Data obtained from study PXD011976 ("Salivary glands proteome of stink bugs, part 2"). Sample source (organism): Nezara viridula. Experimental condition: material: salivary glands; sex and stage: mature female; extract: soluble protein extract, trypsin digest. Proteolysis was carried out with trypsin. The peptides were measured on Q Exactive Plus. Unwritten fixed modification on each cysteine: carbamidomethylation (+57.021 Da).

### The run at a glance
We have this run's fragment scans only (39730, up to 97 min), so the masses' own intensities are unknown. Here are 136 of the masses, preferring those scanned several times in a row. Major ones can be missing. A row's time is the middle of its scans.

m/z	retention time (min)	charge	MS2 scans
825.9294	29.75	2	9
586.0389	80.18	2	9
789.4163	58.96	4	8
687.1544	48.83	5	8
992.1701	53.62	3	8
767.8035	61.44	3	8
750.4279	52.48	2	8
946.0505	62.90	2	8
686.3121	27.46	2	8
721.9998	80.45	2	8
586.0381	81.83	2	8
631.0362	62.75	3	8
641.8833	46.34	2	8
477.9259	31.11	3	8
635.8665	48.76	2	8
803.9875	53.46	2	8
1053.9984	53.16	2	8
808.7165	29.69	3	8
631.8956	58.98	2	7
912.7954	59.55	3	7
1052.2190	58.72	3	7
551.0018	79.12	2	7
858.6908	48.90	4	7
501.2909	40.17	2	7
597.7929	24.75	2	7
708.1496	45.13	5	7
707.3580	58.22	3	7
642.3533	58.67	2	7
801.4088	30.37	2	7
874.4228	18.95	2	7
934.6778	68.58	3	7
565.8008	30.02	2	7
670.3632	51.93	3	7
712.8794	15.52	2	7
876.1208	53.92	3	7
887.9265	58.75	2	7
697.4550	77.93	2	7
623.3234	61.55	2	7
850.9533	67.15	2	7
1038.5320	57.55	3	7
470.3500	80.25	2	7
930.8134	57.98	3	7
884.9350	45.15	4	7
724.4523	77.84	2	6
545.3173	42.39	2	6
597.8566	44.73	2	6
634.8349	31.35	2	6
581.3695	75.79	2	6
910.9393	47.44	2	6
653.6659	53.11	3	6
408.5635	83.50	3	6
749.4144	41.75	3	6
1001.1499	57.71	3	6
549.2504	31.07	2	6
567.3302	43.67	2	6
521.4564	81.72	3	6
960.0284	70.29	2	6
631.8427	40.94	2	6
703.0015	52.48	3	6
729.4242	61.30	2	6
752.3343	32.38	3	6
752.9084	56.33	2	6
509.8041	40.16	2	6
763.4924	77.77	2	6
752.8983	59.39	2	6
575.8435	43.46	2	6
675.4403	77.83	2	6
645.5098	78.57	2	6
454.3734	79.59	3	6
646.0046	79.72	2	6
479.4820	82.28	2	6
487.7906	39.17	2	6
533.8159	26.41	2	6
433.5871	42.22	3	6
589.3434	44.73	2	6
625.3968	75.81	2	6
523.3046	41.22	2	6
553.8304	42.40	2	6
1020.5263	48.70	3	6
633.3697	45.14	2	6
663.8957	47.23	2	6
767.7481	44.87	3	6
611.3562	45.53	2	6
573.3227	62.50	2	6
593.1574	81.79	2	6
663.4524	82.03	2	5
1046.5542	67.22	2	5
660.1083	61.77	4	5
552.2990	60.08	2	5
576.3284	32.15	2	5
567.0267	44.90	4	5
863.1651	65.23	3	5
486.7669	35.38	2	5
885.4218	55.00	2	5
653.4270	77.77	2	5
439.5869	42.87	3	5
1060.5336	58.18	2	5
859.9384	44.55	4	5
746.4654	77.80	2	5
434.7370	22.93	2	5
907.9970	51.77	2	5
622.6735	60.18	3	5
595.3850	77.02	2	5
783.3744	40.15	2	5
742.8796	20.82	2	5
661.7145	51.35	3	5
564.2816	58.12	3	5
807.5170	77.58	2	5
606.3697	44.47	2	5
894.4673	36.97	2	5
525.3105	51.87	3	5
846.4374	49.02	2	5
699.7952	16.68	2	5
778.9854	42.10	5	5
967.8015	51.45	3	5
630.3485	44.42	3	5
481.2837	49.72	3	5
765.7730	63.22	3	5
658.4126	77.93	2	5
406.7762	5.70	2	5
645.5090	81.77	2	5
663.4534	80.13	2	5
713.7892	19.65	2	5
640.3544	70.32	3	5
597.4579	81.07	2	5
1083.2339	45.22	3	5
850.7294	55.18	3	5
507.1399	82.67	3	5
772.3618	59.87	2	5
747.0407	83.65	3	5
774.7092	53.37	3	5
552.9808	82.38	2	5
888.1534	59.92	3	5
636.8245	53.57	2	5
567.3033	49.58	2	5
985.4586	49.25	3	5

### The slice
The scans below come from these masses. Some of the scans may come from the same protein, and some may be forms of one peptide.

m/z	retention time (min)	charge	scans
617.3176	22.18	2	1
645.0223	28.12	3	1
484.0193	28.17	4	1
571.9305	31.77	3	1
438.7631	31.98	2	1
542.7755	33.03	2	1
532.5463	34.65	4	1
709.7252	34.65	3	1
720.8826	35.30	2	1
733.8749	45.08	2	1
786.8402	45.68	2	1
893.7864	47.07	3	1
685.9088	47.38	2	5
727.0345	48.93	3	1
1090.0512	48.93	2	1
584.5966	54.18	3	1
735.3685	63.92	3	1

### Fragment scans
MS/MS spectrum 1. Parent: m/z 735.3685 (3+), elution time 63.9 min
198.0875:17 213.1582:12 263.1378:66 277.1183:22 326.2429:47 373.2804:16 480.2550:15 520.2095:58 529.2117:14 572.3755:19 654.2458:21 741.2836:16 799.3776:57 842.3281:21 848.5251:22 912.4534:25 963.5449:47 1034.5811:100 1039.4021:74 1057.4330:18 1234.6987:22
First choice: (+42.01)-SDHTGNSTQSIADYLAQLLK (firm)
Source protein: K Homology domain-containing protein (NEZAVI_LOCUS8610, A0A9P0MNK9)
Assignments:
- 373.2804: y3
- 520.2095: b10-H2O++
- 529.2117: b10++
- 572.3755: y5
- 654.2458: b6
- 741.2836: b7
- 842.3281: b8
- 848.5251: y7
- 963.5449: y8
- 1034.5811: y9
- 1039.4021: b10-H2O
- 1057.4330: b10
- 1234.6987: y11

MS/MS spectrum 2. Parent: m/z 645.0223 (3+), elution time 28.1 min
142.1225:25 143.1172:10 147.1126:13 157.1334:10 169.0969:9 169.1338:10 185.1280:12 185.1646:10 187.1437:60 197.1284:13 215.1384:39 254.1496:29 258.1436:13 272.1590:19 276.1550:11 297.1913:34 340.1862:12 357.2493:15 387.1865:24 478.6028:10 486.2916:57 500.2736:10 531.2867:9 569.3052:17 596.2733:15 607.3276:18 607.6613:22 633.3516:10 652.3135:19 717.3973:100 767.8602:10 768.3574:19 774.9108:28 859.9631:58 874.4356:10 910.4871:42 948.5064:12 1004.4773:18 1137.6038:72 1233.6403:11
First choice: ITGLDPAKPGFHNVPIEK (firm)
Source protein: Lipase domain-containing protein (NEZAVI_LOCUS15143, A0A9P0MXJ0)
Assignments:
- 147.1126: y1
- 169.0969: int. PA
- 187.1437: a2
- 197.1284: b2-H2O
- 215.1384: b2
- 254.1496: b3-H2O
- 258.1436: y2-H2O
- 272.1590: b3
- 276.1550: y2
- 297.1913: int. PAK
- 340.1862: int. PIE
- 387.1865: int. TGLD
- 486.2916: y4
- 500.2736: b5
- 569.3052: y10++
- 607.3276: y17+++
- 607.6613: y17+++ M+1
- 633.3516: y11++
- 717.3973: y13++
- 774.9108: y14++
- 859.9631: y16++
- 910.4871: y17++
- 1137.6038: y10

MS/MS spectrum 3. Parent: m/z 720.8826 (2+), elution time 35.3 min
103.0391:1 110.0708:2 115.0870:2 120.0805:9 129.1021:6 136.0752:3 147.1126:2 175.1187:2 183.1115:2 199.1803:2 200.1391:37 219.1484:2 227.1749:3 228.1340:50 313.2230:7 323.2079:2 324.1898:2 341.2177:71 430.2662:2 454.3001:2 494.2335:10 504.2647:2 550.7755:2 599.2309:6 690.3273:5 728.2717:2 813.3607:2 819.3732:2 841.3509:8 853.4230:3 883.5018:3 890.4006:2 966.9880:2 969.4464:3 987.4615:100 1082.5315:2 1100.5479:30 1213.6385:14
First choice: NLIIPAEGEDELK (firm)
Source protein: K Homology domain-containing protein (NEZAVI_LOCUS8610, A0A9P0MNK9)
Assignments:
- 129.1021: y1-H2O
- 147.1126: y1
- 199.1803: int. LI-CO
- 200.1391: a2
- 227.1749: int. LI
- 228.1340: b2
- 313.2230: a3
- 323.2079: b3-H2O
- 324.1898: b3-NH3
- 341.2177: b3
- 454.3001: b4
- 494.2335: y9++
- 504.2647: y4
- 550.7755: y10++
- 599.2309: int. PAEGED
- 690.3273: y6
- 819.3732: y7
- 890.4006: y8
- 969.4464: y9-H2O
- 987.4615: y9
- 1082.5315: y10-H2O
- 1100.5479: y10
- 1213.6385: y11

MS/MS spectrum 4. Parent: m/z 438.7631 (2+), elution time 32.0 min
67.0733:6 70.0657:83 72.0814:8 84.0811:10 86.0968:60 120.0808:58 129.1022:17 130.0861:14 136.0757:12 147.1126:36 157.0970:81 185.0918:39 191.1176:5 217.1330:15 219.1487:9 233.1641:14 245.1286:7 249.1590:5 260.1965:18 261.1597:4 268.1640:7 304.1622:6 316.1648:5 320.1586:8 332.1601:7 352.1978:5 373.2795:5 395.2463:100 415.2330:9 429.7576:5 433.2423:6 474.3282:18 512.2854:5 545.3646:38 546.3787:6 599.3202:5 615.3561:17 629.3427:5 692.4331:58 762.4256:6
First choice: SPFATIIK (firm)
Source protein: Lipase domain-containing protein (NEZAVI_LOCUS15143, A0A9P0MXJ0)
Assignments:
- 70.0657: immonium P
- 84.0811: immonium K-NH3
- 86.0968: immonium L/I
- 120.0808: immonium F
- 129.1022: y1-H2O
- 130.0861: y1-NH3
- 147.1126: y1
- 157.0970: a2
- 185.0918: b2
- 217.1330: int. PF-CO
- 245.1286: int. PF
- 260.1965: y2
- 304.1622: a3
- 316.1648: int. PFA
- 320.1586: int. FAT
- 332.1601: b3
- 373.2795: y3
- 395.2463: y7++
- 429.7576: parent-H2O++
- 433.2423: int. FATI
- 474.3282: y4
- 545.3646: y5
- 599.3202: b6-H2O
- 692.4331: y6

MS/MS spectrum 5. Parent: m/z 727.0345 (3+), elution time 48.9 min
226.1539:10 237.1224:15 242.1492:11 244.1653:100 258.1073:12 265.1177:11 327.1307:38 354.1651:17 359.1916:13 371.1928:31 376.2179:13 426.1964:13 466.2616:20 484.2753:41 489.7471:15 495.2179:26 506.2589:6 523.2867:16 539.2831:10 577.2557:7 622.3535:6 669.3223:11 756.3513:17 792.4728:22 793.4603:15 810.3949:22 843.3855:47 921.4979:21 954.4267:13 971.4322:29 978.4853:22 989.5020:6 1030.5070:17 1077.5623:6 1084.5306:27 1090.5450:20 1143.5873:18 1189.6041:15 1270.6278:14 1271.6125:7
First choice: QELIPNDVSVLQSSYFDPK (firm)
Source protein: Lipase domain-containing protein (NEZAVI_LOCUS15143, A0A9P0MXJ0)
Assignments:
- 226.1539: y2-H2O
- 242.1492: int. LQ
- 244.1653: y2
- 258.1073: b2
- 327.1307: int. PND
- 354.1651: b3-NH3
- 359.1916: y3
- 371.1928: b3
- 426.1964: int. PNDV
- 466.2616: b4-H2O
- 484.2753: b4
- 506.2589: y4
- 669.3223: y5
- 756.3513: y6
- 810.3949: b7
- 843.3855: y7
- 954.4267: y8-NH3
- 978.4853: b9-H2O
- 1077.5623: b10-H2O
- 1084.5306: y9
- 1270.6278: y11

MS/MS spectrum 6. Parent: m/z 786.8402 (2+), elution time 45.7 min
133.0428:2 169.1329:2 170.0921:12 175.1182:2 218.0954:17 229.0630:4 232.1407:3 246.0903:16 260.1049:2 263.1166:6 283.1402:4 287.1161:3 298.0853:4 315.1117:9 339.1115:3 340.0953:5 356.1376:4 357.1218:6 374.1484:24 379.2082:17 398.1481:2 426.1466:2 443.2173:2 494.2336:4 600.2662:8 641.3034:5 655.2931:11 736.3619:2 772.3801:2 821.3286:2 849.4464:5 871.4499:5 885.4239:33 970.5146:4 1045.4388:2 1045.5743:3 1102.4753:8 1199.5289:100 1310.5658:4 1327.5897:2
First choice: NMQPGCPFFDFGR (firm)
Source protein: Lipase domain-containing protein (NEZAVI_LOCUS15143, A0A9P0MXJ0)
Assignments:
- 133.0428: immonium C(cam)
- 175.1182: y1
- 218.0954: a2
- 229.0630: b2-NH3
- 232.1407: y2
- 246.0903: b2
- 260.1049: int. MQ
- 283.1402: int. QPG
- 315.1117: int. PGC
- 356.1376: b3-H2O
- 357.1218: b3-NH3
- 374.1484: b3
- 379.2082: y3
- 443.2173: y7++
- 494.2336: y4
- 600.2662: y10++
- 641.3034: y5
- 655.2931: y11-H2O++
- 885.4239: y7
- 1102.4753: y9
- 1199.5289: y10
- 1310.5658: y11-NH3
- 1327.5897: y11
Probable co-eluting peptide: KGTLEDQVVQTNPVLEAFGNAK, 3+, precursor 786.75. Ions: y7 736.3619, b7 772.3801, y8 849.4464, b8 871.4499, b9 970.5146

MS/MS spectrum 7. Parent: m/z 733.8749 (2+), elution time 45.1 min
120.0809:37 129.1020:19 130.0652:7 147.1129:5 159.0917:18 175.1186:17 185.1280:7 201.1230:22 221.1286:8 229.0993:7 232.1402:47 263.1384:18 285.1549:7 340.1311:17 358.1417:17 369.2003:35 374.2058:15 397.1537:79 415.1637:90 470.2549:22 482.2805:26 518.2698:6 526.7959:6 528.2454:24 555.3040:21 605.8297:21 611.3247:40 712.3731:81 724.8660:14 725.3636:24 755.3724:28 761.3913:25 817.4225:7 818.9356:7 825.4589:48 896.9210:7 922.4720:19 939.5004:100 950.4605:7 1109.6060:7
First choice: no confident match

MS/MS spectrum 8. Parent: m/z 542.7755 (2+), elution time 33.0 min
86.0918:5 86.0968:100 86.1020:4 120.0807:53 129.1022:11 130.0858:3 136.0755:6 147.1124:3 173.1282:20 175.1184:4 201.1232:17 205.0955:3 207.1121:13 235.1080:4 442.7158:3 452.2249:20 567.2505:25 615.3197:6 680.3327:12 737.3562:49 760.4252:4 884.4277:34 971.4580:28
First choice: ISFGIDYNR (firm)
Source protein: Lipase domain-containing protein (NEZAVI_LOCUS15143, A0A9P0MXJ0)
Assignments:
- 86.0968: immonium L/I
- 120.0807: immonium F
- 136.0755: immonium Y
- 173.1282: a2
- 175.1184: y1
- 201.1232: b2
- 205.0955: int. FG
- 207.1121: int. SF-CO
- 235.1080: int. SF
- 442.7158: y7++
- 452.2249: y3
- 567.2505: y4
- 680.3327: y5
- 737.3562: y6
- 884.4277: y7
- 971.4580: y8

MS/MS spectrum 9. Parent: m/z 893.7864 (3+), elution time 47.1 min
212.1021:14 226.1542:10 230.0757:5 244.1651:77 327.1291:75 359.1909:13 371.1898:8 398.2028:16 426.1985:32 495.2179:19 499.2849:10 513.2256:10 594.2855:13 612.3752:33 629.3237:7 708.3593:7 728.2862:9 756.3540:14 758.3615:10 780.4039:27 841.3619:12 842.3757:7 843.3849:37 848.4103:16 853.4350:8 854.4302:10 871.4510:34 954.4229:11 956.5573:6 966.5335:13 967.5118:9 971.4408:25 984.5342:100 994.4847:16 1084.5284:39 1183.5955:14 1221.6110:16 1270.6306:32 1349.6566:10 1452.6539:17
Against scan 5, this peptide measures about 500.26 Da heavier. The peaks in common include that scan's y2, y3, y6, y7, y9 and y11. Moved by the same mass: scan 5's b2 to 758.3615 (b7 here), b3 to 871.4510 (b8 here), b4 to 984.5342 (b9 here).
First choice: GSDIKQELIPNDVSVLQSSYFDPK (firm)
Source protein: Lipase domain-containing protein (NEZAVI_LOCUS15143, A0A9P0MXJ0)
Assignments:
- 212.1021: int. PN
- 226.1542: y2-H2O
- 230.0757: int. ND
- 244.1651: y2
- 327.1291: int. PND
- 359.1909: y3
- 371.1898: int. QEL
- 426.1985: int. PNDV
- 499.2849: int. IKQE
- 513.2256: int. PNDVS
- 629.3237: b6
- 756.3540: y6
- 758.3615: b7
- 843.3849: y7
- 848.4103: y15++
- 853.4350: b8-H2O
- 854.4302: b8-NH3
- 871.4510: b8
- 954.4229: y8-NH3
- 967.5118: b9-NH3
- 971.4408: y8
- 984.5342: b9
- 1084.5284: y9
- 1183.5955: y10
- 1270.6306: y11

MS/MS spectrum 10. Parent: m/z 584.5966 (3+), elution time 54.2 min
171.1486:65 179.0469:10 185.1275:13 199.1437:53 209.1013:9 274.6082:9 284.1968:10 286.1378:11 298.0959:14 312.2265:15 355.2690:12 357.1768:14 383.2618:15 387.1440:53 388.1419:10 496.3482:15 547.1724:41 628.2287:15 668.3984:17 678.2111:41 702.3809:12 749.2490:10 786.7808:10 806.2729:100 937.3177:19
First choice: no confident match

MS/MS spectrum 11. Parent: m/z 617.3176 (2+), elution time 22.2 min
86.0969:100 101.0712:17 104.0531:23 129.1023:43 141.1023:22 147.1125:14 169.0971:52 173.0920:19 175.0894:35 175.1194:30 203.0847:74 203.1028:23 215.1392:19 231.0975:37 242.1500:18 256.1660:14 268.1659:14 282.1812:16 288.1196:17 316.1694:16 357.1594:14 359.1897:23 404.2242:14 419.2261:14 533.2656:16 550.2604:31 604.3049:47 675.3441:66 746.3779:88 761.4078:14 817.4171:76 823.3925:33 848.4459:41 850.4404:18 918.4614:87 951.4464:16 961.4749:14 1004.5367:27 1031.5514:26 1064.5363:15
First choice: MALTAAAAETQR (firm)
Source protein: K Homology domain-containing protein (NEZAVI_LOCUS8610, A0A9P0MNK9)
Assignments:
- 86.0969: immonium L/I
- 101.0712: immonium Q
- 104.0531: immonium M
- 173.0920: int. TA
- 175.0894: a2
- 175.1194: y1
- 203.0847: b2
- 203.1028: int. ET-CO
- 215.1392: int. LT
- 231.0975: int. ET
- 316.1694: b3
- 404.2242: y3
- 533.2656: y4
- 604.3049: y5
- 675.3441: y6
- 746.3779: y7
- 817.4171: y8
- 918.4614: y9
- 1031.5514: y10

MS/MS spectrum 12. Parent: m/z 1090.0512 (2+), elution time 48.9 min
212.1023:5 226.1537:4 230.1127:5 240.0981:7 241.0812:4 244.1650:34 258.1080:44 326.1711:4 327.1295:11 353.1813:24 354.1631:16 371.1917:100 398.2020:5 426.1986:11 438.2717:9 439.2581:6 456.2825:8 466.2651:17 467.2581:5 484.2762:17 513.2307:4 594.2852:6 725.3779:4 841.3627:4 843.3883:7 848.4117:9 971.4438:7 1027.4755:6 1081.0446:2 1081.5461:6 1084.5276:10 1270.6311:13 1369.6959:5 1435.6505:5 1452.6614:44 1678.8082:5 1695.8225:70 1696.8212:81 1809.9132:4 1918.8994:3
Same neutral mass as scan 5, at another charge and at about the same time. Recurring here: that scan's b2, b3, b4, y2, y7, y9 and y11.
First choice: QELIPNDVSVLQSSYFDPK (firm)
Source protein: Lipase domain-containing protein (NEZAVI_LOCUS15143, A0A9P0MXJ0)
Assignments:
- 212.1023: int. PN
- 226.1537: y2-H2O
- 230.1127: a2
- 240.0981: b2-H2O
- 241.0812: b2-NH3
- 244.1650: y2
- 258.1080: b2
- 327.1295: int. PND
- 353.1813: b3-H2O
- 354.1631: b3-NH3
- 371.1917: b3
- 426.1986: int. PNDV
- 438.2717: int. LIPN
- 456.2825: a4
- 466.2651: b4-H2O
- 484.2762: b4
- 513.2307: int. PNDVS
- 843.3883: y7
- 848.4117: y15++
- 971.4438: y8
- 1081.0446: parent-H2O++
- 1081.5461: parent-H2O++ M+1
- 1084.5276: y9
- 1270.6311: y11
- 1369.6959: y12
- 1695.8225: y15
- 1696.8212: y15 M+1
- 1918.8994: b17-NH3

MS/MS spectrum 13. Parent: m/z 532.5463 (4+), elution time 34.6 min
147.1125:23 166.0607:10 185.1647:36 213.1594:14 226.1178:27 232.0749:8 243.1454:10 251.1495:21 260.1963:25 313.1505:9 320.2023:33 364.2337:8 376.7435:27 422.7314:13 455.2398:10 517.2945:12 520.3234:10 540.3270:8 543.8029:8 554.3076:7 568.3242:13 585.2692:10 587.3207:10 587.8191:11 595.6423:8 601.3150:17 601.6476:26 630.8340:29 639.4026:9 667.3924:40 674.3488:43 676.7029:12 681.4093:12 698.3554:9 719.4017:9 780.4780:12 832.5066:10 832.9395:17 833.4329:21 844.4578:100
First choice: VLIHGFLSSSNKPMVQEIK (firm)
Source protein: Lipase domain-containing protein (NEZAVI_LOCUS15143, A0A9P0MXJ0)
Assignments:
- 147.1125: y1
- 185.1647: a2
- 213.1594: b2
- 243.1454: int. NK
- 251.1495: int. IH
- 260.1963: y2
- 364.2337: int. LIH
- 422.7314: y7++
- 455.2398: int. IHGF
- 517.2945: y4
- 520.3234: b5
- 543.8029: y9++
- 585.2692: int. PMVQE
- 587.3207: y10++
- 587.8191: y10++ M+1
- 601.3150: y16+++
- 601.6476: y16+++ M+1
- 630.8340: y11++
- 667.3924: b6
- 674.3488: y12++
- 676.7029: y18+++
- 698.3554: int. PMVQEI
- 780.4780: b7
- 832.9395: y15++
- 844.4578: y7

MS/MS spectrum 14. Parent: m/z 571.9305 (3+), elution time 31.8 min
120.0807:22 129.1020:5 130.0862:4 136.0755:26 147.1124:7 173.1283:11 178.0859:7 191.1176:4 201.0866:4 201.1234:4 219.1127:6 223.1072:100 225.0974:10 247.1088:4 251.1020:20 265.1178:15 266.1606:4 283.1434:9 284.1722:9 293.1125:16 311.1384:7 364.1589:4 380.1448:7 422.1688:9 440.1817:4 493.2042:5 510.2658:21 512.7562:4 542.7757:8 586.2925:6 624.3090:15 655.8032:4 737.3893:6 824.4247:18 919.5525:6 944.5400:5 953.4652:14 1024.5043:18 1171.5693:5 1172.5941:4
First choice: SYEYFAESINPEHK (firm)
Source protein: Lipase domain-containing protein (NEZAVI_LOCUS15143, A0A9P0MXJ0)
Assignments:
- 120.0807: immonium F
- 129.1020: y1-H2O
- 130.0862: y1-NH3
- 136.0755: immonium Y
- 147.1124: y1
- 173.1283: int. SI-CO
- 191.1176: int. FA-CO
- 201.0866: int. AE
- 201.1234: int. SI
- 219.1127: int. FA
- 223.1072: a2
- 251.1020: b2
- 265.1178: int. YE-CO
- 266.1606: y2-H2O
- 283.1434: int. YF-CO
- 284.1722: y2
- 293.1125: int. YE
- 311.1384: int. YF
- 364.1589: int. PEH
- 380.1448: b3
- 422.1688: int. EYF-H2O
- 440.1817: int. EYF
- 510.2658: y4
- 512.7562: y9++
- 586.2925: y10++
- 624.3090: y5
- 737.3893: y6
- 824.4247: y7
- 953.4652: y8
- 1024.5043: y9
- 1171.5693: y10

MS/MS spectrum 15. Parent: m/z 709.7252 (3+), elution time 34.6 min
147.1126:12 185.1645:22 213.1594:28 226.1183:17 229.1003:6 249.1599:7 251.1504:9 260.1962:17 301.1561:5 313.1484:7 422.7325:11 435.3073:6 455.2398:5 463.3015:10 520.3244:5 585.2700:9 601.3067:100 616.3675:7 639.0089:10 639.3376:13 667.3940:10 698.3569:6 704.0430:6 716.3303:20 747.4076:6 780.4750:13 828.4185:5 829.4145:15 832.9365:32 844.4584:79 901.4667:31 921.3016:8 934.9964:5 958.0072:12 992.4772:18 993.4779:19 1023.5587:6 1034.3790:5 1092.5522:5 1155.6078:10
The same neutral mass as scan 13, at another charge and at about the same time. Recurring here: scan 13's b5, b6, b7, y1, y2, y7, y7++ and y15++.
First choice: VLIHGFLSSSNKPMVQEIK (firm)
Source protein: Lipase domain-containing protein (NEZAVI_LOCUS15143, A0A9P0MXJ0)
Assignments:
- 147.1126: y1
- 185.1645: a2
- 213.1594: b2
- 229.1003: int. PM
- 251.1504: int. IH
- 260.1962: y2
- 422.7325: y7++
- 435.3073: a4
- 455.2398: int. IHGF
- 463.3015: b4
- 520.3244: b5
- 585.2700: int. PMVQE
- 616.3675: y5
- 639.0089: y17+++
- 639.3376: y17+++ M+1
- 667.3940: b6
- 698.3569: int. PMVQEI
- 704.0430: parent-NH3+++
- 747.4076: y6
- 780.4750: b7
- 832.9365: y15++
- 844.4584: y7
- 901.4667: y16++
- 958.0072: y17++
- 1023.5587: b10-H2O
- 1155.6078: b11

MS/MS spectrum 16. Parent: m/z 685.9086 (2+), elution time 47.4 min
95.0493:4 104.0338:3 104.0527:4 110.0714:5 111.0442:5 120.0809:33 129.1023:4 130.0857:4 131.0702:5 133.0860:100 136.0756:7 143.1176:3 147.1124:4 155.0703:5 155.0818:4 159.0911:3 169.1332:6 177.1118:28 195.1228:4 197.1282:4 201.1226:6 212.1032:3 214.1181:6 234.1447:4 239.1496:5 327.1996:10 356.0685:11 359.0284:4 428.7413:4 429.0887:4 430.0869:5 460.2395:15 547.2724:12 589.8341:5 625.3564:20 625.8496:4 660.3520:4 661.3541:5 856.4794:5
First choice: no confident match

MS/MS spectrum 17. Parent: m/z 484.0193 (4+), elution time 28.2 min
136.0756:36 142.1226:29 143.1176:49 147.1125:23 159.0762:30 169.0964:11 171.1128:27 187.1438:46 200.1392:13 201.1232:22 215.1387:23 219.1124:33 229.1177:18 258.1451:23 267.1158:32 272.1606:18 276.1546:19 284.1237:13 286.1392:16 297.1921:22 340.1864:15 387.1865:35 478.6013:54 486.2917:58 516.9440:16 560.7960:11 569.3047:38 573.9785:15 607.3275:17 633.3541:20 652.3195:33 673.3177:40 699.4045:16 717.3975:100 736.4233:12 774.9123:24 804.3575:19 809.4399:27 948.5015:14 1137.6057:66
Same neutral mass as scan 2, in a different charge state and at about the same time. Recurring here: that scan's y2, y4, y10, y10++, y11++, y13++, y14++ and y17+++.
First choice: ITGLDPAKPGFHNVPIEK (firm)
Source protein: Lipase domain-containing protein (NEZAVI_LOCUS15143, A0A9P0MXJ0)
Assignments:
- 143.1176: int. GL-CO
- 147.1125: y1
- 159.0762: int. TG
- 169.0964: int. PA
- 171.1128: int. GL
- 187.1438: a2
- 200.1392: int. AK
- 201.1232: int. LD-CO
- 215.1387: b2
- 229.1177: int. LD
- 258.1451: y2-H2O
- 272.1606: b3
- 276.1546: y2
- 284.1237: int. DPA
- 286.1392: int. GLD
- 297.1921: int. PAK
- 340.1864: int. PIE
- 387.1865: int. TGLD
- 478.6013: y13+++
- 486.2917: y4
- 516.9440: y14+++
- 560.7960: y10-NH3++
- 569.3047: y10++
- 607.3275: y17+++
- 633.3541: y11++
- 652.3195: int. PGFHNV
- 699.4045: y6
- 717.3975: y13++
- 774.9123: y14++
- 1137.6057: y10

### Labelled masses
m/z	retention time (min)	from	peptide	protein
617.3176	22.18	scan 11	MALTAAAAETQR	K Homology domain-containing protein (A0A9P0MNK9)
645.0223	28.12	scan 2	ITGLDPAKPGFHNVPIEK	Lipase domain-containing protein (A0A9P0MXJ0)
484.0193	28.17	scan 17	ITGLDPAKPGFHNVPIEK	Lipase domain-containing protein (A0A9P0MXJ0)
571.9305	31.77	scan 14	SYEYFAESINPEHK	Lipase domain-containing protein (A0A9P0MXJ0)
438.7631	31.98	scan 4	SPFATIIK	Lipase domain-containing protein (A0A9P0MXJ0)
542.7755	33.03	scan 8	ISFGIDYNR	Lipase domain-containing protein (A0A9P0MXJ0)
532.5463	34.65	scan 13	VLIHGFLSSSNKPMVQEIK	Lipase domain-containing protein (A0A9P0MXJ0)
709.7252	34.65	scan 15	VLIHGFLSSSNKPMVQEIK	Lipase domain-containing protein (A0A9P0MXJ0)
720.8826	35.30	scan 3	NLIIPAEGEDELK	K Homology domain-containing protein (A0A9P0MNK9)
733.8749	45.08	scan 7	no label	-
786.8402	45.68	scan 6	NMQPGCPFFDFGR	Lipase domain-containing protein (A0A9P0MXJ0)
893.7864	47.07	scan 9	GSDIKQELIPNDVSVLQSSYFDPK	Lipase domain-containing protein (A0A9P0MXJ0)
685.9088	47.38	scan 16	probably an ethoxylated polymer, one of a series with steps of C2H4O	-
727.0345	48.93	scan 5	QELIPNDVSVLQSSYFDPK	Lipase domain-containing protein (A0A9P0MXJ0)
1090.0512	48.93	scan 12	QELIPNDVSVLQSSYFDPK	Lipase domain-containing protein (A0A9P0MXJ0)
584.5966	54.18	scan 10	no label	-
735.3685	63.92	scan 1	(+42.01)-SDHTGNSTQSIADYLAQLLK	K Homology domain-containing protein (A0A9P0MNK9)

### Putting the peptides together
- Scans 1, 3 and 11: 3 peptides of K Homology domain-containing protein (NEZAVI_LOCUS8610, A0A9P0MNK9). These scans cover residues 2-21, 169-181 and 214-225 of its 343 residues.
- Scans 2, 4, 5, 6, 8, 9, 12, 13, 14, 15 and 17: 8 peptides of Lipase domain-containing protein (NEZAVI_LOCUS15143, A0A9P0MXJ0). These scans cover residues 500-523, 528-546, 565-573, 629-646, 684-696, 702-715 and 759-766 of its 768 residues.